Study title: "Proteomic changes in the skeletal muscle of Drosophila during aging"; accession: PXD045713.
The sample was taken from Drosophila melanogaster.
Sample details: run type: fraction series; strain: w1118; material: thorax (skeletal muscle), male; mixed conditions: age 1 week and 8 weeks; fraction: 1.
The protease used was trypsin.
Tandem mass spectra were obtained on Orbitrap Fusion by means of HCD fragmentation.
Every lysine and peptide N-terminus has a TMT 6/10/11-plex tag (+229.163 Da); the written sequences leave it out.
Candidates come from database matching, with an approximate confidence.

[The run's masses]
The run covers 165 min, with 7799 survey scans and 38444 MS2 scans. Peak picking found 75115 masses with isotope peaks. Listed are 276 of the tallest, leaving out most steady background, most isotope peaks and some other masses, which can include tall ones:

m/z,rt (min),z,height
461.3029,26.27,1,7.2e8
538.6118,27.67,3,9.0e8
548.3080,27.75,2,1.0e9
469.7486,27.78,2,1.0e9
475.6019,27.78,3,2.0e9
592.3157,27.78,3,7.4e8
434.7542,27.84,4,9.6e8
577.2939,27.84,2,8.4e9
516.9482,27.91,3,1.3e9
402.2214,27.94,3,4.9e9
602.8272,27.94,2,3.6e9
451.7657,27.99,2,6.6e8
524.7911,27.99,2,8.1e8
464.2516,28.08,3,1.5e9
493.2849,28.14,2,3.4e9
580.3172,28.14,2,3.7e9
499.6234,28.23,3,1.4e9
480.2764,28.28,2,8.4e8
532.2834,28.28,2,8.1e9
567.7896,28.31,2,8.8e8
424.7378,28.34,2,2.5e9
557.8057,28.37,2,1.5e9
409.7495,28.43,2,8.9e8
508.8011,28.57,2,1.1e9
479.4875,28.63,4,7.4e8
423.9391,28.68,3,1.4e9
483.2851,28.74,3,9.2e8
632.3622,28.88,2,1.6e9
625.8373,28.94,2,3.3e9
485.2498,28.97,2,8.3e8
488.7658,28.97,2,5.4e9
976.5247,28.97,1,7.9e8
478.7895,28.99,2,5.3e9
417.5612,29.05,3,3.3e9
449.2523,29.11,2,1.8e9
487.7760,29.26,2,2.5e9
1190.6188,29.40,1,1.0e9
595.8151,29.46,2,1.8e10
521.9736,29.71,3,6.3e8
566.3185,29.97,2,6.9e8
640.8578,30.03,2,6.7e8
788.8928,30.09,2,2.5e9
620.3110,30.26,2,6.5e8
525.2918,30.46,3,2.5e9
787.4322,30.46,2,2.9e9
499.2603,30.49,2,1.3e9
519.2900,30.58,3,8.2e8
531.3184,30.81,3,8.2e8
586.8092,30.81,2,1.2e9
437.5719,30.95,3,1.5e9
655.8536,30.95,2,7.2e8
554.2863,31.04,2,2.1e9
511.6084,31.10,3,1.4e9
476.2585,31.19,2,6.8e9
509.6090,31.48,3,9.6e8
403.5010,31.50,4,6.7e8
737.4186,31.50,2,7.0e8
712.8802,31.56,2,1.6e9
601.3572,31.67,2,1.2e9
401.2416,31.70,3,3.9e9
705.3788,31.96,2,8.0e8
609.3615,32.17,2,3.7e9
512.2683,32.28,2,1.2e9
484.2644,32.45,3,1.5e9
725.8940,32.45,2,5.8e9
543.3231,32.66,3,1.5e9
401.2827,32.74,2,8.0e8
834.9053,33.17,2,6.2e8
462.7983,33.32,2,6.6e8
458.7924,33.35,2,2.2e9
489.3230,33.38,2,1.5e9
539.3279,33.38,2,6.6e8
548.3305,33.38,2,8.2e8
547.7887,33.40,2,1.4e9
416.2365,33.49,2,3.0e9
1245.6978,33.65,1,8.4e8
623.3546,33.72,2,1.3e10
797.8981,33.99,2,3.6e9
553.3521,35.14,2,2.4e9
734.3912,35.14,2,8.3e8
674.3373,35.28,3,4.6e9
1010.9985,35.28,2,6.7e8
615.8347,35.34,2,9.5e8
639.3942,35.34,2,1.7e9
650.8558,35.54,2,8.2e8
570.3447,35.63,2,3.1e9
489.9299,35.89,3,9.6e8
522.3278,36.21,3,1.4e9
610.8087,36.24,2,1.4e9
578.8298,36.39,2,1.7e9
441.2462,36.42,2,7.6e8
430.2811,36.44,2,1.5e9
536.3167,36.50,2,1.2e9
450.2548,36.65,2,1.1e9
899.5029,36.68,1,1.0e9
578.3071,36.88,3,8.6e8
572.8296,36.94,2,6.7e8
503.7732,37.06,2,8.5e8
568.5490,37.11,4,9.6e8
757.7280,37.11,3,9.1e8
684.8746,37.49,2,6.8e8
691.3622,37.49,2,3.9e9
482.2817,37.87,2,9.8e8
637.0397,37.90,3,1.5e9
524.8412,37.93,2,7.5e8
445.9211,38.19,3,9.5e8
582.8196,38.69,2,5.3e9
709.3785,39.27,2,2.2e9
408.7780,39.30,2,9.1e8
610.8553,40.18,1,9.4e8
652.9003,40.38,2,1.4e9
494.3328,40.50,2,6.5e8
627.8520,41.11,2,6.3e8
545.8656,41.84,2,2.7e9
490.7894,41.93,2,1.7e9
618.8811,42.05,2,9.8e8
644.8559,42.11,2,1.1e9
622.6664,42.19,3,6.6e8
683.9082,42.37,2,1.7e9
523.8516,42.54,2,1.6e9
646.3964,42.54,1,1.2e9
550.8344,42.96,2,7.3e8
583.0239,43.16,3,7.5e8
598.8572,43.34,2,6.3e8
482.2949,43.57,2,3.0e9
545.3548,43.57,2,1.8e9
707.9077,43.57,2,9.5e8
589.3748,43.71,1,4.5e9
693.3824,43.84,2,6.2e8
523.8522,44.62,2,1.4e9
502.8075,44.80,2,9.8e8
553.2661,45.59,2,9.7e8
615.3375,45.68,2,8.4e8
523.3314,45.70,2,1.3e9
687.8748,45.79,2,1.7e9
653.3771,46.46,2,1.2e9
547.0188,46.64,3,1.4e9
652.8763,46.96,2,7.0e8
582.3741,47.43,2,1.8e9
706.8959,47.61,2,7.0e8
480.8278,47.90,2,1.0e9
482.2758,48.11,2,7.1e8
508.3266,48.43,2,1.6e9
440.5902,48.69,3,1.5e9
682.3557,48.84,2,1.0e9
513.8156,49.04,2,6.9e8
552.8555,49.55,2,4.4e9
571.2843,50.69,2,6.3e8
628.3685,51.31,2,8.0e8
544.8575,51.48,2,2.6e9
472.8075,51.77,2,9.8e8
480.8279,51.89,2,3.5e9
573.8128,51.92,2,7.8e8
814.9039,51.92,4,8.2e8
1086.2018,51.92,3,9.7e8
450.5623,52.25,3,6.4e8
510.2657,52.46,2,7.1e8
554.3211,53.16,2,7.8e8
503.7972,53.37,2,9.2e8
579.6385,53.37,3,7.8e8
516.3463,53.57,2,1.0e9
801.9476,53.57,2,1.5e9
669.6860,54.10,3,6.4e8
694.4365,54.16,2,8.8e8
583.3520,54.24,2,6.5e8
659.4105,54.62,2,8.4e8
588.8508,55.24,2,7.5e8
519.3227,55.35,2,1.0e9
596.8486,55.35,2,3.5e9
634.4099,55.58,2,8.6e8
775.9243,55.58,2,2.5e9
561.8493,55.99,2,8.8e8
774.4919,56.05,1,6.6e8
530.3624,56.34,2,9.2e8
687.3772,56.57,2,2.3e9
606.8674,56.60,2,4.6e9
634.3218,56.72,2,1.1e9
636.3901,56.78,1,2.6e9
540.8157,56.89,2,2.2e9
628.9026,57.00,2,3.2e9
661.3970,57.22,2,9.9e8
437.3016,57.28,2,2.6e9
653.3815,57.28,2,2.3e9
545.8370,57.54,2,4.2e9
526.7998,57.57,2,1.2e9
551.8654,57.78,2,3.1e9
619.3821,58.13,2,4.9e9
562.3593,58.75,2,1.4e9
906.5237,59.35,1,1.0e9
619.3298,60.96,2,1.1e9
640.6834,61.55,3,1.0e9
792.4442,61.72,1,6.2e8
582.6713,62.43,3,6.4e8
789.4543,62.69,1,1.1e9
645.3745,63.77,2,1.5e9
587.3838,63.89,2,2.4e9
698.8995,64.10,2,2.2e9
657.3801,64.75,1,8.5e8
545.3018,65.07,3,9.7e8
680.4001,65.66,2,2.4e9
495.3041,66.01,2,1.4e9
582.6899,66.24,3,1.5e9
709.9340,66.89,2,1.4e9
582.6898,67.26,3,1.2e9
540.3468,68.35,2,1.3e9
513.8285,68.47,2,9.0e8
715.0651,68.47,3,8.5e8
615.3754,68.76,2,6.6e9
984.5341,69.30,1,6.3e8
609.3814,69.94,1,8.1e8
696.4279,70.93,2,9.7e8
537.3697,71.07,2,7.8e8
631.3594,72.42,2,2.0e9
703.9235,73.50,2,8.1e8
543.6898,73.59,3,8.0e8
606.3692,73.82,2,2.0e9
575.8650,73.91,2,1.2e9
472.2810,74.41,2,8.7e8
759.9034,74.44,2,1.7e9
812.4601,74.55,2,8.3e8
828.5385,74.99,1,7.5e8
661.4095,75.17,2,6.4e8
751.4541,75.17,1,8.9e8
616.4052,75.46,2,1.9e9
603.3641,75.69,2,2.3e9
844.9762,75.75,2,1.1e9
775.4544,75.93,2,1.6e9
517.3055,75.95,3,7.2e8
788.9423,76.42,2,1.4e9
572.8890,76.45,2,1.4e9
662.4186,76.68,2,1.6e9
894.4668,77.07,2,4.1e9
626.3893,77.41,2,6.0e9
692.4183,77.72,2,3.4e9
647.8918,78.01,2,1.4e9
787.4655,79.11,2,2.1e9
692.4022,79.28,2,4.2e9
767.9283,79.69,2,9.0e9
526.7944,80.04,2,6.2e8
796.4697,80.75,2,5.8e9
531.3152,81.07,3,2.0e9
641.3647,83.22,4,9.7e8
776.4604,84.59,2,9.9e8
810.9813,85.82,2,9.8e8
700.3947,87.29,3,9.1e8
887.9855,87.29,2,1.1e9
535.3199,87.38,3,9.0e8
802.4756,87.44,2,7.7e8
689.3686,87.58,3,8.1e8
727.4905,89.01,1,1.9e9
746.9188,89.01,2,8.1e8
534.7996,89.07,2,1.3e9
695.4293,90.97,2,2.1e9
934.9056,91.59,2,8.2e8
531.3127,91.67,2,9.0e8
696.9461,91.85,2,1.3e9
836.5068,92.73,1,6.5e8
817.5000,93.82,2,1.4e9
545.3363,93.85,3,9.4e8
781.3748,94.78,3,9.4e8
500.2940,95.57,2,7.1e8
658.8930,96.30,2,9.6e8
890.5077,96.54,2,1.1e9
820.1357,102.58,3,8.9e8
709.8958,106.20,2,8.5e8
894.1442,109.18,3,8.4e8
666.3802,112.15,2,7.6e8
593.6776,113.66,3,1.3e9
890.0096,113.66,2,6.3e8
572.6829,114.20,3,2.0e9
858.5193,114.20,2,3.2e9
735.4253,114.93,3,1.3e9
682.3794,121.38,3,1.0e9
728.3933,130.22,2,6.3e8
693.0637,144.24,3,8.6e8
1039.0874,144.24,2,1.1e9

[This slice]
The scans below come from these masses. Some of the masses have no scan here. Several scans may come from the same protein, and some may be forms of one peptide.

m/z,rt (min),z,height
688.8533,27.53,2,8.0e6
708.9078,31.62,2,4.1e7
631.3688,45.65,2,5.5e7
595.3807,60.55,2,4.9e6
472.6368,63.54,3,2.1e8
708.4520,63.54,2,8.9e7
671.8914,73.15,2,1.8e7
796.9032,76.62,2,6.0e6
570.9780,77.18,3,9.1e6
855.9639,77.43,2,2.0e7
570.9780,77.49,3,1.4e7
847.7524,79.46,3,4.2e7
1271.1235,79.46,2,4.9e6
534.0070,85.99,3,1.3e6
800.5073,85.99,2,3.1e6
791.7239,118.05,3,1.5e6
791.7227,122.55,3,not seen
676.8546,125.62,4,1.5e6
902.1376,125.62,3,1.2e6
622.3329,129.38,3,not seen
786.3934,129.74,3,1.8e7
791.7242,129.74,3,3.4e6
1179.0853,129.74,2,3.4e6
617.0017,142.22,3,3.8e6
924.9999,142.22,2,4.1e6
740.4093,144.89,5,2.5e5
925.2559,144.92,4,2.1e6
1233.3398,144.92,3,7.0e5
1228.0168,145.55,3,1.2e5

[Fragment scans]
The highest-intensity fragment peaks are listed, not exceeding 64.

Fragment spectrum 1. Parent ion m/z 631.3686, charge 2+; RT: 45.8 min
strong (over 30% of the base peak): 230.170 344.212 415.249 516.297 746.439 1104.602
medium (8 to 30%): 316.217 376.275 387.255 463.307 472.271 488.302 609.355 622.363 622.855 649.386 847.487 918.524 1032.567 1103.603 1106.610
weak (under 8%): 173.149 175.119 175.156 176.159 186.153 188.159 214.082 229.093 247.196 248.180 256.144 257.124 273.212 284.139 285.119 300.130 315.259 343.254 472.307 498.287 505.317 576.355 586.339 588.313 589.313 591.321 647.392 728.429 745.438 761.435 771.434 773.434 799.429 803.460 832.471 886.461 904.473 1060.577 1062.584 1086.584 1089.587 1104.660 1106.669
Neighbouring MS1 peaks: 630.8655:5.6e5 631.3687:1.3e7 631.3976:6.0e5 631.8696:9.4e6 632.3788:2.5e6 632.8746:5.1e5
Best hit: NATPWSK
Match probability: 99%
Fragment ions: y_1 = 376.275, y_2 = 463.307, y_3 = 649.386, y_4 = 746.439, y_5 = 847.487, y_6 = 918.524, b_1 = 344.212, b_2 = 415.249, b_3 = 516.297, b_5 = 799.429, b_6 = 886.461, y_4-H2O = 728.429, b_3-H2O = 498.287, a_1 = 316.217, a_2 = 387.255, a_3 = 488.302, a_5 = 771.434, parent-H2O++ = 622.363, parent-NH3++ = 622.855, int(PW-CO) = 256.144, int(PW) = 284.139, intact tag = 230.170

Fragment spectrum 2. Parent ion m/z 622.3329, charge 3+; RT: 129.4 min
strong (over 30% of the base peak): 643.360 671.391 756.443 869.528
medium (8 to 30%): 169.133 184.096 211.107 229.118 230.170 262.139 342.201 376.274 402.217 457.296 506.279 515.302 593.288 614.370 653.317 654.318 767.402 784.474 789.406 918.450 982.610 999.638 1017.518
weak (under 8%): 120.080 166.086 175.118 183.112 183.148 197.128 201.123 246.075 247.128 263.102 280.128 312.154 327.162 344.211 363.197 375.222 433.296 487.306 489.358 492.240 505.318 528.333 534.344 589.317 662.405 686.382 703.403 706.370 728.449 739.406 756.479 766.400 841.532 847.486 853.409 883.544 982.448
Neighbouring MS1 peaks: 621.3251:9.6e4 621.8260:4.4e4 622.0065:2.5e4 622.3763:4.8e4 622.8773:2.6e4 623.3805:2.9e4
Best hit: GDLVGIVEM[Oxidation]ITETSR
Match probability: 99%
Fragment ions: y_1 = 175.118, y_3 = 363.197, y_4 = 492.240, y_5 = 593.288, y_6 = 706.370, y_7 = 853.409, y_8 = 982.448, b_2 = 402.217, b_3 = 515.302, b_4 = 614.370, b_5 = 671.391, b_6 = 784.474, b_7 = 883.544, y_7-CH4SO = 789.406, y_8-CH4SO = 918.450, y_9-CH4SO = 1017.518, a_3 = 487.306, a_6 = 756.479, int(IVE) = 342.201, intact tag = 230.170

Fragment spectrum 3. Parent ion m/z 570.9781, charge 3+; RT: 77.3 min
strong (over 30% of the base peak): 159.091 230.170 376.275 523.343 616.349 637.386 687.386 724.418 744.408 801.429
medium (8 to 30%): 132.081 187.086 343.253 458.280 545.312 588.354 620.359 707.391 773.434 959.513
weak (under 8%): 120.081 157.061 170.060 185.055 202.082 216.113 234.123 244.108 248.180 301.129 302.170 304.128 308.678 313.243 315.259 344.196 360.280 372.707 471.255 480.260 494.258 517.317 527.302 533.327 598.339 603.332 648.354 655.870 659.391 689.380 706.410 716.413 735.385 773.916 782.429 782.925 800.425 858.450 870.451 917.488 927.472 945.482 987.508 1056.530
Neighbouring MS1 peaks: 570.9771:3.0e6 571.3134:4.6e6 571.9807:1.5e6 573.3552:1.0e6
Best hit: LDSAAGGWSNFK
Match probability: 99%
Fragment ions: y_1 = 376.275, y_2 = 523.343, y_3 = 637.386, y_4 = 724.418, b_1 = 343.253, b_2 = 458.280, b_3 = 545.312, b_4 = 616.349, b_5 = 687.386, b_6 = 744.408, b_7 = 801.429, b_8 = 987.508, y_3-NH3 = 620.359, y_4-H2O = 706.410, y_4-NH3 = 707.391, b_3-H2O = 527.302, b_4-H2O = 598.339, b_9-H2O = 1056.530, a_1 = 315.259, a_3 = 517.317, a_4 = 588.354, a_5 = 659.391, a_6 = 716.413, a_7 = 773.434, a_8 = 959.513, int(SN) = 202.082, int(GW-CO) = 216.113, int(GW) = 244.108, int(GGW) = 301.129, imm F = 120.081, imm W = 159.091, intact tag = 230.170

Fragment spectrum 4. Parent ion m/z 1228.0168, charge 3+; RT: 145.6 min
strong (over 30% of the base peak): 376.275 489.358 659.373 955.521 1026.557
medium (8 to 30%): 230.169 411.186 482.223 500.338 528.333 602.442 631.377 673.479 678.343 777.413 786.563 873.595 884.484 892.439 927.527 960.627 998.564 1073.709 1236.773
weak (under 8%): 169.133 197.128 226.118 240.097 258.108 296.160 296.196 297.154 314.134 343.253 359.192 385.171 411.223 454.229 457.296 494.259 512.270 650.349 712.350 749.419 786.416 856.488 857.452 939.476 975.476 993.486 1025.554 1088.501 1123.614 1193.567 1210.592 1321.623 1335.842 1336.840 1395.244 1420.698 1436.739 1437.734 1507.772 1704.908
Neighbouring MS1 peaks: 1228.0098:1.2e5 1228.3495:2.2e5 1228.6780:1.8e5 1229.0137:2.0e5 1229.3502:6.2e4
Best hit: LGGAMPQAAPPTDAPVVDTAEQVYISSLALLK
Match probability: 90%
Fragment ions: y_1 = 376.275, y_2 = 489.358, y_3 = 602.442, y_4 = 673.479, y_5 = 786.563, y_6 = 873.595, y_7 = 960.627, y_8 = 1073.709, y_9 = 1236.773, y_10 = 1335.842, b_1 = 343.253, b_3 = 457.296, b_4 = 528.333, b_5 = 659.373, b_7 = 884.484, b_8 = 955.521, b_9 = 1026.557, b_10 = 1123.614, b_13 = 1436.739, b_14 = 1507.772, a_4 = 500.338, a_5 = 631.377, a_7 = 856.488, a_8 = 927.527, a_9 = 998.564, int(PV-CO) = 169.133, int(PV) = 197.128, int(PQ) = 226.118, int(EQ-H2O) = 240.097, int(EQ) = 258.108, int(PPT) = 296.160, int(PVV) = 296.196, int(PQA) = 297.154, int(PTD) = 314.134, int(SSLA) = 359.192, int(PTDA) = 385.171, int(PPTD) = 411.186, int(PVVD) = 411.223, int(PPTDA) = 482.223, int(PVVDT) = 512.270, intact tag = 230.169, y_10 M+1 = 1336.840, b_13 M+1 = 1437.734

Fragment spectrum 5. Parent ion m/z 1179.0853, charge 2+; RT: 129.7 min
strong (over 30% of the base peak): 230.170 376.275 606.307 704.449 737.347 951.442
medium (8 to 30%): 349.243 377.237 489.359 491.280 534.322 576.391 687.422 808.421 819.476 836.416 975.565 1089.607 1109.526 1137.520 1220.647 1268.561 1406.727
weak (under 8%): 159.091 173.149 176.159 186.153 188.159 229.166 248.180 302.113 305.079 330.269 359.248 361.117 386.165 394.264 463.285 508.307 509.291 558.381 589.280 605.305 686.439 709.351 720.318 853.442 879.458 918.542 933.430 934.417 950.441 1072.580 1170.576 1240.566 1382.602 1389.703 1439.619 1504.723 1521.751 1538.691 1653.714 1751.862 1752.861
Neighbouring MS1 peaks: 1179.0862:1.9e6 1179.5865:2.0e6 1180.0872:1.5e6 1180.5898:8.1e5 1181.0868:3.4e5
Best hit: FNDMVDWMNGVDQSLK
Match probability: 99%
Fragment ions: y_1 = 376.275, y_2 = 489.359, y_3 = 576.391, y_4 = 704.449, y_5 = 819.476, y_6 = 918.542, y_7 = 975.565, y_8 = 1089.607, y_9 = 1220.647, y_10 = 1406.727, y_11 = 1521.751, y_13 = 1751.862, b_1 = 377.237, b_2 = 491.280, b_3 = 606.307, b_4 = 737.347, b_5 = 836.416, b_6 = 951.442, b_7 = 1137.520, b_8 = 1268.561, b_9 = 1382.602, b_10 = 1439.619, b_11 = 1538.691, b_12 = 1653.714, y_1-NH3 = 359.248, y_3-H2O = 558.381, y_4-H2O = 686.439, y_4-NH3 = 687.422, y_8-NH3 = 1072.580, y_10-NH3 = 1389.703, y_11-NH3 = 1504.723, b_3-NH3 = 589.280, b_4-NH3 = 720.318, b_6-H2O = 933.430, b_6-NH3 = 934.417, a_1 = 349.243, a_2 = 463.285, a_4 = 709.351, a_5 = 808.421, a_7 = 1109.526, a_8 = 1240.566, parent-NH3++ = 1170.576, int(DW) = 302.113, int(NDM) = 361.117, int(NGVD) = 386.165, imm W = 159.091, intact tag = 230.170, y_13 M+1 = 1752.861

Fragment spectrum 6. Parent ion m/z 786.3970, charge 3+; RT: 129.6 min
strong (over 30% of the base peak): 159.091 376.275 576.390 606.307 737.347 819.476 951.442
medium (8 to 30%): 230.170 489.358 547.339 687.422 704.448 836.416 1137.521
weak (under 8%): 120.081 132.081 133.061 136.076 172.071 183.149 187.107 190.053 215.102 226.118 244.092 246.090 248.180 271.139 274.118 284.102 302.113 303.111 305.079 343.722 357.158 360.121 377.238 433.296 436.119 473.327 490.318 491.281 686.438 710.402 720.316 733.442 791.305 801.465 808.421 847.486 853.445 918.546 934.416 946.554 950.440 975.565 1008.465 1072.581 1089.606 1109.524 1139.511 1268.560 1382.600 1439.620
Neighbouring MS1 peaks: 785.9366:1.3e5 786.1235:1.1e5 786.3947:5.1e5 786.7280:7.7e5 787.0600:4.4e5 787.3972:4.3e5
Same neutral mass as scan 5, at another charge and at about the same time. Recurring here: that scan's y_1, y_2, y_3, y_4, y_5, y_6, y_7 and y_8.
Best hit: FNDMVDWMNGVDQSLK
Match probability: 90%
Fragment ions: y_1 = 376.275, y_2 = 489.358, y_3 = 576.390, y_4 = 704.448, y_5 = 819.476, y_6 = 918.546, y_7 = 975.565, y_8 = 1089.606, b_1 = 377.238, b_2 = 491.281, b_3 = 606.307, b_4 = 737.347, b_5 = 836.416, b_6 = 951.442, b_7 = 1137.521, b_8 = 1268.560, b_9 = 1382.600, b_10 = 1439.620, y_4-H2O = 686.438, y_4-NH3 = 687.422, y_4-H2O++ = 343.722, y_5-H2O = 801.465, y_8-NH3 = 1072.581, b_4-NH3 = 720.316, b_6-NH3 = 934.416, a_5 = 808.421, a_7 = 1109.524, int(NG) = 172.071, int(VD-CO) = 187.107, int(VD) = 215.102, int(DQ) = 244.092, int(MN) = 246.090, int(NGV) = 271.139, int(DW-CO) = 274.118, int(DW) = 302.113, int(MNG) = 303.111, imm F = 120.081, imm W = 159.091, intact tag = 230.170

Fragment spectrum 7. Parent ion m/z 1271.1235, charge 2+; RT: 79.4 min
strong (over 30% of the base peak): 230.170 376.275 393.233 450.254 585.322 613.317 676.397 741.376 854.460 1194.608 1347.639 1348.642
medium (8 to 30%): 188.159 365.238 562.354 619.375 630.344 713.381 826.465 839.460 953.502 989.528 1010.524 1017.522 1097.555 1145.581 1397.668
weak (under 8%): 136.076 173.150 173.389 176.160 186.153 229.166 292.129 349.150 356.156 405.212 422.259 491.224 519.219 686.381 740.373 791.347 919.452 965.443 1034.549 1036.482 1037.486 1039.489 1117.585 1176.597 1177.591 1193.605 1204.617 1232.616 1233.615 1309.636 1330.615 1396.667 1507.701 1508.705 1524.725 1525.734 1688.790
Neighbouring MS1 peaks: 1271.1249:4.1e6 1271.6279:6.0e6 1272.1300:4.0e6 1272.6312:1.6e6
Best hit: YGYQLYQSDPSGNYGGWK
Match probability: 99%
Fragment ions: y_1 = 376.275, y_2 = 562.354, y_3 = 619.375, y_4 = 676.397, y_5 = 839.460, y_6 = 953.502, y_7 = 1010.524, y_8 = 1097.555, y_9 = 1194.608, y_10 = 1309.636, y_11 = 1396.667, y_12 = 1524.725, b_1 = 393.233, b_2 = 450.254, b_3 = 613.317, b_4 = 741.376, b_5 = 854.460, b_6 = 1017.522, b_7 = 1145.581, b_8 = 1232.616, b_9 = 1347.639, y_9-H2O = 1176.597, y_9-NH3 = 1177.591, y_12-NH3 = 1507.701, y_16-H2O++ = 1037.486, b_9-NH3 = 1330.615, a_1 = 365.238, a_2 = 422.259, a_3 = 585.322, a_4 = 713.381, a_5 = 826.465, a_6 = 989.528, a_7 = 1117.585, a_8 = 1204.617, int(YQ) = 292.129, int(GYQ) = 349.150, int(PSGN) = 356.156, int(YQL) = 405.212, int(PSGNY) = 519.219, imm Y = 136.076, intact tag = 230.170, b_9 M+1 = 1348.642, y_11 M+1 = 1397.668, y_12-NH3 M+1 = 1508.705, y_12 M+1 = 1525.734

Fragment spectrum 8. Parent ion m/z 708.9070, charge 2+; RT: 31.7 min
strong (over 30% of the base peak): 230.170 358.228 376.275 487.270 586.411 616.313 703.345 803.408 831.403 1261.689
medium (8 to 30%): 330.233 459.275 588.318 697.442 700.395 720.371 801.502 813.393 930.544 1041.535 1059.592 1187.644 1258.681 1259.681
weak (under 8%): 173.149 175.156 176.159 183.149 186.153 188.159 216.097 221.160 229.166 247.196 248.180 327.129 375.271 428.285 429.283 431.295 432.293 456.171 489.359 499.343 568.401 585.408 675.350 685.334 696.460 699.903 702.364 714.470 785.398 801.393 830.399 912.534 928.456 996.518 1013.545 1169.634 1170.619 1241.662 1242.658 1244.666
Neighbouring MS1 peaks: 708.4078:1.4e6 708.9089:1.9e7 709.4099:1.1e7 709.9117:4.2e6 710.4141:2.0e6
Best hit: QEESQPIK
Match probability: 99%
Fragment ions: y_1 = 376.275, y_2 = 489.359, y_3 = 586.411, y_4 = 714.470, y_5 = 801.502, y_6 = 930.544, y_7 = 1059.592, b_1 = 358.228, b_2 = 487.270, b_3 = 616.313, b_4 = 703.345, b_5 = 831.403, b_6 = 928.456, b_7 = 1041.535, y_3-H2O = 568.401, y_4-H2O = 696.460, y_4-NH3 = 697.442, y_6-H2O = 912.534, b_4-H2O = 685.334, b_5-H2O = 813.393, a_1 = 330.233, a_2 = 459.275, a_3 = 588.318, a_4 = 675.350, a_5 = 803.408, a_7 = 1013.545, parent-H2O++ = 699.903, parent-NH3++ = 700.395, int(SQ) = 216.097, intact tag = 230.170

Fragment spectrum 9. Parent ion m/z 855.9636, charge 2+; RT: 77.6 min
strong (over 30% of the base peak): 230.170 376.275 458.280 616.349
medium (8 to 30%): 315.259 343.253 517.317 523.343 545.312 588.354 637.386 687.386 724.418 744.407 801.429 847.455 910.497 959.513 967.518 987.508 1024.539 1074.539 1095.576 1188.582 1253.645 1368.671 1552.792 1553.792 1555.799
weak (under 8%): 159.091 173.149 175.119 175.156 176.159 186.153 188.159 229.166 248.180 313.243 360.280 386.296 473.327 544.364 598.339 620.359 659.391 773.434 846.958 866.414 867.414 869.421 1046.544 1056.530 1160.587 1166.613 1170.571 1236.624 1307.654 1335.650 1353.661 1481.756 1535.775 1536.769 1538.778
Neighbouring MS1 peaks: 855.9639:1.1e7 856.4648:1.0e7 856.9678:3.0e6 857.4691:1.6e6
The same neutral mass as scan 3, in a different charge state and at about the same time. Recurring here: scan 3's b_5, b_6, b_7, b_8, y_1, y_2, y_3 and y_4.
Best hit: LDSAAGGWSNFK
Match probability: 99%
Fragment ions: y_1 = 376.275, y_2 = 523.343, y_3 = 637.386, y_4 = 724.418, y_5 = 910.497, y_6 = 967.518, y_7 = 1024.539, y_8 = 1095.576, y_9 = 1166.613, y_10 = 1253.645, y_11 = 1368.671, b_1 = 343.253, b_2 = 458.280, b_3 = 545.312, b_4 = 616.349, b_5 = 687.386, b_6 = 744.407, b_7 = 801.429, b_8 = 987.508, b_9 = 1074.539, b_10 = 1188.582, b_11 = 1335.650, y_3-NH3 = 620.359, y_10-NH3 = 1236.624, b_4-H2O = 598.339, b_9-H2O = 1056.530, b_10-H2O = 1170.571, a_1 = 315.259, a_3 = 517.317, a_4 = 588.354, a_5 = 659.391, a_7 = 773.434, a_8 = 959.513, a_9 = 1046.544, a_10 = 1160.587, a_11 = 1307.654, parent-H2O++ = 846.958, parent-NH3++ = 847.455, imm W = 159.091, intact tag = 230.170

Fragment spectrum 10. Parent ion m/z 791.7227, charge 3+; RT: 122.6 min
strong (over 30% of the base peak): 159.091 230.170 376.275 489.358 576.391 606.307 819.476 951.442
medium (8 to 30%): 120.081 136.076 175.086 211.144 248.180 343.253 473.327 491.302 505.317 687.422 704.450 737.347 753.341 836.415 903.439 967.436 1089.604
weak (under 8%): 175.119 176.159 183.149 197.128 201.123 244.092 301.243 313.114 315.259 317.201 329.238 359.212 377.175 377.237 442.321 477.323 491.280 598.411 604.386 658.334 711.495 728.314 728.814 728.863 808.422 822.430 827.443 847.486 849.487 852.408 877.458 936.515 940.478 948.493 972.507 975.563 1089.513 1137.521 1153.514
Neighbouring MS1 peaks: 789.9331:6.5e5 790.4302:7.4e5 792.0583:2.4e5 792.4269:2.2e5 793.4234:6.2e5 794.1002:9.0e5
Compared with scan 6, the neutral mass is about 15.98 Da heavier. Recurring here: scan 6's b_7, y_1, y_2, y_3, y_4, y_5, y_7 and y_8.
Best hit: FNDMVDWM[Oxidation]NGVDQSLK
Match probability: 70%
Not ruled out: FNDM[Oxidation]VDWMNGVDQSLK [25%]
Fragment ions for the leading candidate: y_1 = 376.275, y_2 = 489.358, y_3 = 576.391, y_4 = 704.450, y_5 = 819.476, y_7 = 975.563, y_8 = 1089.604, b_1 = 377.237, b_2 = 491.280, b_3 = 606.307, b_4 = 737.347, b_5 = 836.415, b_6 = 951.442, b_7 = 1137.521, y_4-NH3 = 687.422, a_5 = 808.422, int(SL) = 201.123, int(DQ) = 244.092, imm F = 120.081, imm W = 159.091, intact tag = 230.170

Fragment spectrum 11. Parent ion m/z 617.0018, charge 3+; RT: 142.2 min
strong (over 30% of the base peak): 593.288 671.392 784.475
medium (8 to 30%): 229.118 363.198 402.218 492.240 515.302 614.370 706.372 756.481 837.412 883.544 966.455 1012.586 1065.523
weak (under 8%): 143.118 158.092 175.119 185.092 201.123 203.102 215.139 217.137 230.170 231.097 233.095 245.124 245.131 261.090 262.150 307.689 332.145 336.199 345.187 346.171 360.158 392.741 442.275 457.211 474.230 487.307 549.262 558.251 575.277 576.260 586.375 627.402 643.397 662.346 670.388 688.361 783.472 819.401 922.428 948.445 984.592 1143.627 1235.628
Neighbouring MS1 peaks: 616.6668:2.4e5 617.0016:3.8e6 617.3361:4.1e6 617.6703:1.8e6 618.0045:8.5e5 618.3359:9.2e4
Relative to scan 2, this peptide measures about 15.99 Da lighter. Shared peaks include that scan's b_5, b_6, b_7, y_1, y_3, y_4, y_5 and y_6. Moved by the same mass: scan 2's y_7 to 837.412, y_8 to 966.455.
Best hit: GDLVGIVEMITETSR
Match probability: 99%
Fragment ions: y_1 = 175.119, y_2 = 262.150, y_3 = 363.198, y_4 = 492.240, y_5 = 593.288, y_6 = 706.372, y_7 = 837.412, y_8 = 966.455, y_9 = 1065.523, y_11 = 1235.628, b_2 = 402.218, b_3 = 515.302, b_4 = 614.370, b_5 = 671.392, b_6 = 784.475, b_7 = 883.544, b_8 = 1012.586, b_9 = 1143.627, y_1-NH3 = 158.092, y_2-NH3 = 245.124, y_3-H2O = 345.187, y_3-NH3 = 346.171, y_4-H2O = 474.230, y_5-H2O = 575.277, y_5-NH3 = 576.260, y_6-H2O = 688.361, y_7-H2O = 819.401, y_8-H2O = 948.445, a_3 = 487.307, a_4 = 586.375, a_5 = 643.397, a_6 = 756.481, a_8 = 984.592, int(DL-CO) = 201.123, int(TE-CO) = 203.102, int(IT) = 215.139, int(MI-CO) = 217.137, int(DL) = 229.118, int(TE) = 231.097, int(EM-CO) = 233.095, int(MI) = 245.131, int(EM) = 261.090, int(TET) = 332.145, int(VEM) = 360.158, intact tag = 230.170

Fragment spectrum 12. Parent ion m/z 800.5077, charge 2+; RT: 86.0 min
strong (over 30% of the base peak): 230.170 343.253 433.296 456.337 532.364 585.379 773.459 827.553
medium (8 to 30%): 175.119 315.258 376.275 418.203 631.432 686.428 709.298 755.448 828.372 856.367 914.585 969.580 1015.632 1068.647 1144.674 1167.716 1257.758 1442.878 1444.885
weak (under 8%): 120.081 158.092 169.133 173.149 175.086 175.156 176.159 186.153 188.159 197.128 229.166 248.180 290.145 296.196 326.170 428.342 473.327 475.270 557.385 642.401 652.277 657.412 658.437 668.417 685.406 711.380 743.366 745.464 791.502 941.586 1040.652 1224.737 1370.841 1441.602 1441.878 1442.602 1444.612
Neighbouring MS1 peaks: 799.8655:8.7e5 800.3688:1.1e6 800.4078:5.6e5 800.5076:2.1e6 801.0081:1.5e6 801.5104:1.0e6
Best hit: LIETSPVVVGK
Match probability: 99%
Fragment ions: y_1 = 376.275, y_2 = 433.296, y_3 = 532.364, y_4 = 631.432, y_6 = 827.553, y_7 = 914.585, y_8 = 1015.632, y_9 = 1144.674, y_10 = 1257.758, b_1 = 343.253, b_2 = 456.337, b_3 = 585.379, b_4 = 686.428, b_5 = 773.459, b_7 = 969.580, b_8 = 1068.647, b_9 = 1167.716, b_10 = 1224.737, b_4-H2O = 668.417, b_5-H2O = 755.448, a_1 = 315.258, a_2 = 428.342, a_3 = 557.385, a_5 = 745.464, a_7 = 941.586, a_8 = 1040.652, parent-H2O++ = 791.502, int(PV-CO) = 169.133, int(PV) = 197.128, int(PVV) = 296.196, intact tag = 230.170

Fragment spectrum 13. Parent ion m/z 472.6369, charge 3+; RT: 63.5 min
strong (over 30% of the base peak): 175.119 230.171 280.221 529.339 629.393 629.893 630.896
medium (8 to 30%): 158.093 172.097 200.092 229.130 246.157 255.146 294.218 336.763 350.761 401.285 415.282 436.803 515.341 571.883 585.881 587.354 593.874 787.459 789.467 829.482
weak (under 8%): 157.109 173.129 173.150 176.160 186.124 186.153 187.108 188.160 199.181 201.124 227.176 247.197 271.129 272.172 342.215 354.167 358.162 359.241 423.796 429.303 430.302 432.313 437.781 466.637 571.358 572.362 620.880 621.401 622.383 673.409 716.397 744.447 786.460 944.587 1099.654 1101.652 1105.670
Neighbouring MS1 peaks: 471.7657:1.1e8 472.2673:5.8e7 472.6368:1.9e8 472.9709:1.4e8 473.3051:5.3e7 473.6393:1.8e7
Best hit: KLEDLIAR
Match probability: 99%
Fragment ions: y_1 = 175.119, y_2 = 246.157, y_3 = 359.241, y_5 = 587.354, y_6 = 716.397, y_7 = 829.482, b_1++ = 294.218, b_2++ = 350.761, b_3++ = 415.282, b_4 = 944.587, b_5++ = 529.339, b_6++ = 585.881, b_7++ = 621.401, y_1-H2O = 157.109, y_1-NH3 = 158.093, y_2-NH3 = 229.130, y_3-NH3 = 342.215, parent-H2O+++ = 466.637, int(LI-CO) = 199.181, int(LI) = 227.176, int(LED) = 358.162, intact tag = 230.171

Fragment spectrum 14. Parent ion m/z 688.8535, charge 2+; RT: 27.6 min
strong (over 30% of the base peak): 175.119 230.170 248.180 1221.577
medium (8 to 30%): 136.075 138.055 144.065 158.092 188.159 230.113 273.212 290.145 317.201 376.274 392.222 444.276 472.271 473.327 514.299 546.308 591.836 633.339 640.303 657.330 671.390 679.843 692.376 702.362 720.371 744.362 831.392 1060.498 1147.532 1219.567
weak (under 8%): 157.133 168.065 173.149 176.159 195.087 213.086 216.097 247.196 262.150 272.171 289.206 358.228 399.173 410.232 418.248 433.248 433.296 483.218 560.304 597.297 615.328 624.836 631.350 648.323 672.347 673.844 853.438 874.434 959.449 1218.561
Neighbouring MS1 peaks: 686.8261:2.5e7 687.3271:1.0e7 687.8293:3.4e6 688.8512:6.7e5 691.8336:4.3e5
Best hit: STQSSPPSNSR
Match probability: 90%
Fragment ions: y_1 = 175.119, y_2 = 262.150, y_6 = 657.330, y_7 = 744.362, y_8 = 831.392, y_9 = 959.449, y_10 = 1060.498, b_1 = 317.201, b_2 = 418.248, b_3 = 546.308, b_4 = 633.339, b_5 = 720.371, y_1-NH3 = 158.092, y_6-NH3 = 640.303, b_4-H2O = 615.328, b_5-H2O = 702.362, a_1 = 289.206, a_5 = 692.376, parent-H2O++ = 679.843, int(PPSNS) = 483.218, intact tag = 230.170

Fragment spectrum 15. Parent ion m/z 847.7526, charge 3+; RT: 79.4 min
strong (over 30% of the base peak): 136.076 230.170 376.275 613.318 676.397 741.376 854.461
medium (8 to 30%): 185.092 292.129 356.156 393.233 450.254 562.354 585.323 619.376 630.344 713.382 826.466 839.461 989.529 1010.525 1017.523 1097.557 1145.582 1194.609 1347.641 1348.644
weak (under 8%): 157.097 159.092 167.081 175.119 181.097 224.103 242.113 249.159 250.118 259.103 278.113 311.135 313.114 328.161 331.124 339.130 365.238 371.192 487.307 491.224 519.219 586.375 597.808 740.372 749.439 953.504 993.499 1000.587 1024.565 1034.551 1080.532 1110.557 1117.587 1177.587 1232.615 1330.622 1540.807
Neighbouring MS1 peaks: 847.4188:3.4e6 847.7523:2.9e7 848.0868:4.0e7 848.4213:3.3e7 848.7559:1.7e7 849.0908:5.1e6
The same neutral mass as scan 7, at another charge and at about the same time. The peaks in common include scan 7's y_2, y_3, y_4, y_5, y_6, y_7, y_8 and y_9.
Best hit: YGYQLYQSDPSGNYGGWK
Match probability: 99%
Fragment ions: y_1 = 376.275, y_2 = 562.354, y_3 = 619.376, y_4 = 676.397, y_5 = 839.461, y_6 = 953.504, y_7 = 1010.525, y_8 = 1097.557, y_9 = 1194.609, y_9++ = 597.808, b_1 = 393.233, b_2 = 450.254, b_3 = 613.318, b_4 = 741.376, b_5 = 854.461, b_6 = 1017.523, b_7 = 1145.582, b_8 = 1232.615, b_9 = 1347.641, y_7-NH3 = 993.499, y_8-NH3 = 1080.532, y_9-NH3 = 1177.587, b_9-NH3 = 1330.622, a_1 = 365.238, a_3 = 585.323, a_4 = 713.382, a_5 = 826.466, a_6 = 989.529, a_7 = 1117.587, int(PS-CO) = 157.097, int(PS-H2O) = 167.081, int(PS) = 185.092, int(PSG-H2O) = 224.103, int(PSG) = 242.113, int(NY-CO) = 250.118, int(SGN) = 259.103, int(NY) = 278.113, int(YQ) = 292.129, int(QSD-H2O) = 313.114, int(QSD) = 331.124, int(PSGN) = 356.156, int(PSGNY) = 519.219, imm Y = 136.076, imm W = 159.092, intact tag = 230.170, b_9 M+1 = 1348.644

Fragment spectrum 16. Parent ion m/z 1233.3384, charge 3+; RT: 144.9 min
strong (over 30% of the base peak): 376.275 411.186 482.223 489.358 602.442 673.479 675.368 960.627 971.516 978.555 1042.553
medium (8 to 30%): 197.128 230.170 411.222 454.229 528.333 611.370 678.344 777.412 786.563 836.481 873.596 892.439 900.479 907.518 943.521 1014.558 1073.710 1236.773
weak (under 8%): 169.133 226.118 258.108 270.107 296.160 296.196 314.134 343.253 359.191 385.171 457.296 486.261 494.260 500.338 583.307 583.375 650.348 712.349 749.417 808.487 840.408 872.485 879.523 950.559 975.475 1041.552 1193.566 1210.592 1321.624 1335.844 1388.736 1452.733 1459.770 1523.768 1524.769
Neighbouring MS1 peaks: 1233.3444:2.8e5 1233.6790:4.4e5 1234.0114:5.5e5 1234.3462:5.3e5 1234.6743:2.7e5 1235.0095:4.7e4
Against scan 4, the neutral mass is about 15.96 Da heavier. Recurring here: that scan's y_3, y_4, y_5, y_6, y_7, y_8, y_9 and y_10. Moved by the same mass: scan 4's b_13 to 1452.733, b_14 to 1523.768.
Best hit: LGGAM[Oxidation]PQAAPPTDAPVVDTAEQVYISSLALLK
Match probability: 99%
Fragment ions: y_1 = 376.275, y_2 = 489.358, y_3 = 602.442, y_4 = 673.479, y_5 = 786.563, y_6 = 873.596, y_7 = 960.627, y_8 = 1073.710, y_9 = 1236.773, y_10 = 1335.844, b_1 = 343.253, b_3 = 457.296, b_4 = 528.333, b_5 = 675.368, b_7 = 900.479, b_8 = 971.516, b_9 = 1042.553, b_13 = 1452.733, b_14 = 1523.768, b_5-CH4SO = 611.370, b_7-CH4SO = 836.481, b_8-CH4SO = 907.518, b_9-CH4SO = 978.555, b_13-CH4SO = 1388.736, b_14-CH4SO = 1459.770, a_4 = 500.338, a_7 = 872.485, a_8 = 943.521, a_9 = 1014.558, int(PV-CO) = 169.133, int(PV) = 197.128, int(PQ) = 226.118, int(EQ) = 258.108, int(PPT) = 296.160, int(PVV) = 296.196, int(PTD) = 314.134, int(SSLA) = 359.191, int(PTDA) = 385.171, int(PPTD) = 411.186, int(PVVD) = 411.222, int(PPTDA) = 482.223, int(PVVDTA) = 583.307, intact tag = 230.170, b_14 M+1 = 1524.769

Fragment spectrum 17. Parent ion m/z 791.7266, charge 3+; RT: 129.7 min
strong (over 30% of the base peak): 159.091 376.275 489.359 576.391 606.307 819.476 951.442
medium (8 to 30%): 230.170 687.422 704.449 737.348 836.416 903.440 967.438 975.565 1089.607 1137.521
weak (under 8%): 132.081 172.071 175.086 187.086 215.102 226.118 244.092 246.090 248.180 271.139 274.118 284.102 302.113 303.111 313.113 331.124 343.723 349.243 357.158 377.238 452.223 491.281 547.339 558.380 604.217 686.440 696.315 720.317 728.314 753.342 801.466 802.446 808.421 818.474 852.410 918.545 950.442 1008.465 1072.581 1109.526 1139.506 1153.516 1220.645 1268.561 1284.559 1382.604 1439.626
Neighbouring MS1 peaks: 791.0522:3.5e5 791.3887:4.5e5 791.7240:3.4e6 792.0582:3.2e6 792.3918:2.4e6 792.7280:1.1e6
Relative to scan 6, this peptide measures about 15.99 Da heavier. Recurring here: that scan's y_1, y_2, y_3, y_4, y_5, y_6, y_7 and y_8. Shifted by that mass: scan 6's b_8 to 1284.559.
Best hit: FNDMVDWM[Oxidation]NGVDQSLK
Match probability: 85%
Not ruled out: FNDM[Oxidation]VDWMNGVDQSLK [10%]
Fragment ions for the leading candidate: y_1 = 376.275, y_2 = 489.359, y_3 = 576.391, y_4 = 704.449, y_5 = 819.476, y_6 = 918.545, y_7 = 975.565, y_8 = 1089.607, b_1 = 377.238, b_2 = 491.281, b_3 = 606.307, b_4 = 737.348, b_5 = 836.416, b_6 = 951.442, b_7 = 1137.521, b_8 = 1284.559, y_3-H2O = 558.380, y_4-H2O = 686.440, y_4-NH3 = 687.422, y_4-H2O++ = 343.723, y_5-H2O = 801.466, y_5-NH3 = 802.446, y_8-NH3 = 1072.581, b_4-NH3 = 720.317, a_1 = 349.243, a_5 = 808.421, a_7 = 1109.526, int(NG) = 172.071, int(VD) = 215.102, int(DQ) = 244.092, int(NGV) = 271.139, int(DW-CO) = 274.118, int(DW) = 302.113, int(DQS-H2O) = 313.113, int(DQS) = 331.124, imm W = 159.091, intact tag = 230.170

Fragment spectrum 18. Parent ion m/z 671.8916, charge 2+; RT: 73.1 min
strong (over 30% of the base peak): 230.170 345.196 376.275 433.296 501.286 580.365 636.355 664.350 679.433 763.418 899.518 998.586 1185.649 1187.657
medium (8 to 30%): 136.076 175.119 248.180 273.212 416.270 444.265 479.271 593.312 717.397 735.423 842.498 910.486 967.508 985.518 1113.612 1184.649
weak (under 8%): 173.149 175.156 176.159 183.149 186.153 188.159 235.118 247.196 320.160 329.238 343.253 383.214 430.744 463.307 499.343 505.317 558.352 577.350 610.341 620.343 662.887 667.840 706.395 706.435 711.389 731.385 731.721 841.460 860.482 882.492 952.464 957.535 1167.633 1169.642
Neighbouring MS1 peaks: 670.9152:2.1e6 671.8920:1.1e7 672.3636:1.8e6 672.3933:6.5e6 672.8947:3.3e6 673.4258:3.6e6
Best hit: DVGYVFGK
Match probability: 99%
Fragment ions: y_1 = 376.275, y_2 = 433.296, y_3 = 580.365, y_4 = 679.433, y_5 = 842.498, y_6 = 899.518, y_7 = 998.586, b_1 = 345.196, b_2 = 444.265, b_3 = 501.286, b_4 = 664.350, b_5 = 763.418, b_6 = 910.486, b_7 = 967.508, y_6-NH3 = 882.492, a_2 = 416.270, a_4 = 636.355, a_5 = 735.423, parent-H2O++ = 662.887, int(VGY) = 320.160, imm Y = 136.076, intact tag = 230.170

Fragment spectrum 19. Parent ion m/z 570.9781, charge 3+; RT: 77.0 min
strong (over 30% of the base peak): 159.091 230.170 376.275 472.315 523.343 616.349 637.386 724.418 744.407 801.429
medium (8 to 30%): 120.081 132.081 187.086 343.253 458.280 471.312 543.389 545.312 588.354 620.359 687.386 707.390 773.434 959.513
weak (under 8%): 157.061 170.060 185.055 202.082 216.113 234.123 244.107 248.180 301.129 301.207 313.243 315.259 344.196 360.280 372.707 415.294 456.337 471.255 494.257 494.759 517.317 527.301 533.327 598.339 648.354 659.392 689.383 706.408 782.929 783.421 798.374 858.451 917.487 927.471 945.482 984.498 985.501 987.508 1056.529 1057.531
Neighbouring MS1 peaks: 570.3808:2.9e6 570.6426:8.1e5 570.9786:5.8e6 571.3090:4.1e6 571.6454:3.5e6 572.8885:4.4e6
The same precursor as scan 3 and at about the same time. Shared peaks include that scan's b_5, b_6, b_7, b_8, y_1, y_2, y_3 and y_4.
Best hit: LDSAAGGWSNFK
Match probability: 99%
Fragment ions: y_1 = 376.275, y_2 = 523.343, y_3 = 637.386, y_4 = 724.418, b_1 = 343.253, b_2 = 458.280, b_3 = 545.312, b_4 = 616.349, b_5 = 687.386, b_6 = 744.407, b_7 = 801.429, b_8 = 987.508, y_3-NH3 = 620.359, y_4-H2O = 706.408, y_4-NH3 = 707.390, b_3-H2O = 527.301, b_4-H2O = 598.339, b_7-H2O = 783.421, b_9-H2O = 1056.529, a_1 = 315.259, a_3 = 517.317, a_4 = 588.354, a_5 = 659.392, a_7 = 773.434, a_8 = 959.513, int(SN) = 202.082, int(GW-CO) = 216.113, int(GW) = 244.107, int(GGW) = 301.129, imm F = 120.081, imm W = 159.091, intact tag = 230.170, b_9-H2O M+1 = 1057.531

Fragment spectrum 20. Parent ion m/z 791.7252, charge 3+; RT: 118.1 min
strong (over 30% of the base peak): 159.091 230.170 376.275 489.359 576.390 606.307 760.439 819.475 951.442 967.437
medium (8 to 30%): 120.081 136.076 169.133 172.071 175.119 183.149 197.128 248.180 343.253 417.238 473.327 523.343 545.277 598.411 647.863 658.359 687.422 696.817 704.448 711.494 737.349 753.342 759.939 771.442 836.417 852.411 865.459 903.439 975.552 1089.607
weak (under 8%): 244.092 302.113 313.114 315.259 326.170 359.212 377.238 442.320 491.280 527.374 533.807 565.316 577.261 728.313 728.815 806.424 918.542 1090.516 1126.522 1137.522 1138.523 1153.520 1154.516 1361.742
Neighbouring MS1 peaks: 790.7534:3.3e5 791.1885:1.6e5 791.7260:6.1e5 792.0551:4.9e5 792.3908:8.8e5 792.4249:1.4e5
Same precursor as scan 17, but 12 min earlier. A modification may sit on another residue here, which would move the fragments between the two sites. The peaks in common include that scan's b_3, y_1, y_2, y_3, y_4, y_5, y_6 and y_8.
Best hit: FNDM[Oxidation]VDWMNGVDQSLK
Match probability: 65%
Not ruled out: FNDMVDWM[Oxidation]NGVDQSLK [30%]
Fragment ions for the leading candidate: y_1 = 376.275, y_2 = 489.359, y_3 = 576.390, y_4 = 704.448, y_5 = 819.475, y_6 = 918.542, y_8 = 1089.607, b_1 = 377.238, b_2 = 491.280, b_3 = 606.307, b_4 = 753.342, b_5 = 852.411, b_6 = 967.437, b_7 = 1153.520, y_4-NH3 = 687.422, b_6-CH4SO = 903.439, int(NG) = 172.071, int(DQ) = 244.092, int(DW) = 302.113, imm F = 120.081, imm W = 159.091, intact tag = 230.170, b_7 M+1 = 1154.516

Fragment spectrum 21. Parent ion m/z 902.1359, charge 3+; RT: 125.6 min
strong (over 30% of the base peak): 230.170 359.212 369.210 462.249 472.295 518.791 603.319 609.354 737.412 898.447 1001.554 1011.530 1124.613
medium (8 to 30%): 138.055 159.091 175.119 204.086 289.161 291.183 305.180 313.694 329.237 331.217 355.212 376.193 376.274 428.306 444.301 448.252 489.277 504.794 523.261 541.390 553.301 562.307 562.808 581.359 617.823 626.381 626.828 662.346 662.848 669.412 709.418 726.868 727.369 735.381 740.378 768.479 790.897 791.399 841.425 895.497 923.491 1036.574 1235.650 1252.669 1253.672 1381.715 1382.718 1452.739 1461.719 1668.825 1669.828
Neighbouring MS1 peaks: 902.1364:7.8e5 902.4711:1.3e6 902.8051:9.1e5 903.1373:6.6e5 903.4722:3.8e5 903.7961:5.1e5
Best hit: EIHQWLSEAEQLLGTHNLSGGR
Match probability: 99%
Fragment ions: y_1 = 175.119, y_3 = 289.161, y_4 = 376.193, y_5 = 489.277, y_6 = 603.319, y_7 = 740.378, y_8 = 841.425, y_9 = 898.447, y_10 = 1011.530, y_11 = 1124.613, y_11++ = 562.808, y_13 = 1381.715, y_15++ = 791.399, y_16 = 1668.825, b_1 = 359.212, b_2 = 472.295, b_3 = 609.354, b_3++ = 305.180, b_4 = 737.412, b_4++ = 369.210, b_5 = 923.491, b_5++ = 462.249, b_6 = 1036.574, b_6++ = 518.791, b_7++ = 562.307, b_8++ = 626.828, b_9++ = 662.346, b_10 = 1452.739, b_10++ = 726.868, b_11++ = 790.897, b_7-H2O++ = 553.301, b_8-H2O++ = 617.823, a_1 = 331.217, a_2 = 444.301, a_3 = 581.359, a_4 = 709.418, a_5 = 895.497, imm W = 159.091, intact tag = 230.170, b_9++ M+1 = 662.848, b_10++ M+1 = 727.369, y_13 M+1 = 1382.718, y_16 M+1 = 1669.828

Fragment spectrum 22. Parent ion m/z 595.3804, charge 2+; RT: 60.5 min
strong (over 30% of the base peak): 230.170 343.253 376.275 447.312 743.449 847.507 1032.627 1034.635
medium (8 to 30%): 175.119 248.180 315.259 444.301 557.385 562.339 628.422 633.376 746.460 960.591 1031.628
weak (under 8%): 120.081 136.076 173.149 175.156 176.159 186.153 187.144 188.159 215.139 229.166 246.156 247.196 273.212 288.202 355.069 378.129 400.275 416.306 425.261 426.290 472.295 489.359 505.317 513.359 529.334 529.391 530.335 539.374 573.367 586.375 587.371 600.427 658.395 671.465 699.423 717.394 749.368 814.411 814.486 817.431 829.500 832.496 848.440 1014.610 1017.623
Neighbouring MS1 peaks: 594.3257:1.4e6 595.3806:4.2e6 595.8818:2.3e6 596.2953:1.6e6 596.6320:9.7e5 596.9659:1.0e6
Best hit: LTLADAK
Match probability: 70%
Not ruled out: ITLADAK [20%]
Fragment ions for the leading candidate: y_1 = 376.275, y_2 = 447.312, y_3 = 562.339, y_4 = 633.376, y_5 = 746.460, y_6 = 847.507, b_1 = 343.253, b_2 = 444.301, b_3 = 557.385, b_4 = 628.422, b_5 = 743.449, b_6 = 814.486, y_6-H2O = 829.500, b_2-H2O = 426.290, b_3-H2O = 539.374, a_1 = 315.259, a_2 = 416.306, a_3 = 529.391, a_4 = 600.427, parent-H2O++ = 586.375, int(TL-CO) = 187.144, int(TL) = 215.139, intact tag = 230.170

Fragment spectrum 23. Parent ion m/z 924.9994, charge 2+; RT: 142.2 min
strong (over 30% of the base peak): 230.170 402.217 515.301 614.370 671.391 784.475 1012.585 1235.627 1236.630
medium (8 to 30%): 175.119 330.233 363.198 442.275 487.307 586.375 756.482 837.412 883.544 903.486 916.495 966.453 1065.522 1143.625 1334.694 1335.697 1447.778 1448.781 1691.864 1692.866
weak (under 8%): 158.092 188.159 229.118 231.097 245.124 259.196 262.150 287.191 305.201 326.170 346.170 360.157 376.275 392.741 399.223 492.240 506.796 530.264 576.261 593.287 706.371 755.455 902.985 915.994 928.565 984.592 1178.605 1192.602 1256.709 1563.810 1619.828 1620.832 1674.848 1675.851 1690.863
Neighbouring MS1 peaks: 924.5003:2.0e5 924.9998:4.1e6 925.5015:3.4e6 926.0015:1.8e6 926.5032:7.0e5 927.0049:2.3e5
The same neutral mass as scan 11, at another charge and at about the same time. Shared peaks include that scan's y_3, y_4, y_5, y_6, y_7, y_8, y_9 and y_11.
Best hit: GDLVGIVEMITETSR
Match probability: 99%
Fragment ions: y_1 = 175.119, y_2 = 262.150, y_3 = 363.198, y_4 = 492.240, y_5 = 593.287, y_6 = 706.371, y_7 = 837.412, y_8 = 966.453, y_9 = 1065.522, y_10 = 1178.605, y_11 = 1235.627, y_12 = 1334.694, y_13 = 1447.778, b_1 = 287.191, b_2 = 402.217, b_3 = 515.301, b_4 = 614.370, b_5 = 671.391, b_6 = 784.475, b_7 = 883.544, b_8 = 1012.585, b_9 = 1143.625, b_10 = 1256.709, y_1-NH3 = 158.092, y_2-NH3 = 245.124, y_3-NH3 = 346.170, y_5-NH3 = 576.261, a_1 = 259.196, a_3 = 487.307, a_4 = 586.375, a_6 = 756.482, a_8 = 984.592, parent-H2O++ = 915.994, int(DL) = 229.118, int(TE) = 231.097, int(VEM) = 360.157, int(GIVE) = 399.223, intact tag = 230.170, parent-H2O++ M+1 = 916.495, y_11 M+1 = 1236.630, y_12 M+1 = 1335.697, y_13 M+1 = 1448.781

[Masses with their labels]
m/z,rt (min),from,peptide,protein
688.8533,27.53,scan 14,STQSSPPSNSR,sws
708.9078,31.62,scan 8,QEESQPIK,a variant or close relative of Msp300
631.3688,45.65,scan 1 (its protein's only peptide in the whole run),NATPWSK,LD43819p (Q9V9Q4) (rests on one peptide)
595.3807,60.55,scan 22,LTLADAK (I or L uncertain),Prosalpha3
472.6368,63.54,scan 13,KLEDLIAR,Msp300
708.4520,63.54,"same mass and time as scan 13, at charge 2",KLEDLIAR,Msp300
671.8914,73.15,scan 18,DVGYVFGK,sws
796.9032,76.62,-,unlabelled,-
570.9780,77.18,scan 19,LDSAAGGWSNFK,Msp300
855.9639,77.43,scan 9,LDSAAGGWSNFK,Msp300
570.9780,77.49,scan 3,LDSAAGGWSNFK,Msp300
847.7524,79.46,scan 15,YGYQLYQSDPSGNYGGWK,Prosalpha3
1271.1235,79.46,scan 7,YGYQLYQSDPSGNYGGWK,Prosalpha3
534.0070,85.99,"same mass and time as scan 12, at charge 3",LIETSPVVVGK,Msp300
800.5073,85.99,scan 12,LIETSPVVVGK,Msp300
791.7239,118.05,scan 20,FNDM[Oxidation]VDWMNGVDQSLK (site uncertain),Msp300
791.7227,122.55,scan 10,FNDMVDWM[Oxidation]NGVDQSLK (site uncertain),Msp300
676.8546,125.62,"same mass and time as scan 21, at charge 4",EIHQWLSEAEQLLGTHNLSGGR,Msp300
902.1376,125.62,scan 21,EIHQWLSEAEQLLGTHNLSGGR,Msp300
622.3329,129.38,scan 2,GDLVGIVEM[Oxidation]ITETSR,sws
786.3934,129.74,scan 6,FNDMVDWMNGVDQSLK,Msp300
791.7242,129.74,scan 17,FNDMVDWM[Oxidation]NGVDQSLK (site uncertain),Msp300
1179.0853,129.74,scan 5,FNDMVDWMNGVDQSLK,Msp300
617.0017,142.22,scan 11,GDLVGIVEMITETSR,sws
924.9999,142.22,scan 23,GDLVGIVEMITETSR,sws
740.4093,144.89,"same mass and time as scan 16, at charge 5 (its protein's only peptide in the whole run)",LGGAM[Oxidation]PQAAPPTDAPVVDTAEQVYISSLALLK,Rpn11 (rests on one peptide)
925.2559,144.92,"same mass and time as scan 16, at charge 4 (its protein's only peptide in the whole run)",LGGAM[Oxidation]PQAAPPTDAPVVDTAEQVYISSLALLK,Rpn11 (rests on one peptide)
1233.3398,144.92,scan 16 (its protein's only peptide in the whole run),LGGAM[Oxidation]PQAAPPTDAPVVDTAEQVYISSLALLK,Rpn11 (rests on one peptide)
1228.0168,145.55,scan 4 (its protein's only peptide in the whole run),LGGAMPQAAPPTDAPVVDTAEQVYISSLALLK,Rpn11 (rests on one peptide)

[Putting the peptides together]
- Scans 2, 11, 14, 18 and 23: 3 peptides of Neuropathy target esterase sws (sws, Q9U969). These scans cover residues 670-684, 1215-1222 and 1337-1347 of its 1425 residues.
- Scans 3, 5, 6, 8, 9, 10, 12, 13, 17, 19, 20 and 21: 6 peptides of Muscle-specific protein 300 kDa (Msp300, M9MRD1) or of its close relatives.
- Scans 7, 15 and 22: 2 peptides of Proteasome subunit alpha type-4 (Prosalpha3, P18053). These scans cover residues 143-160 and 187-193 of its 264 residues.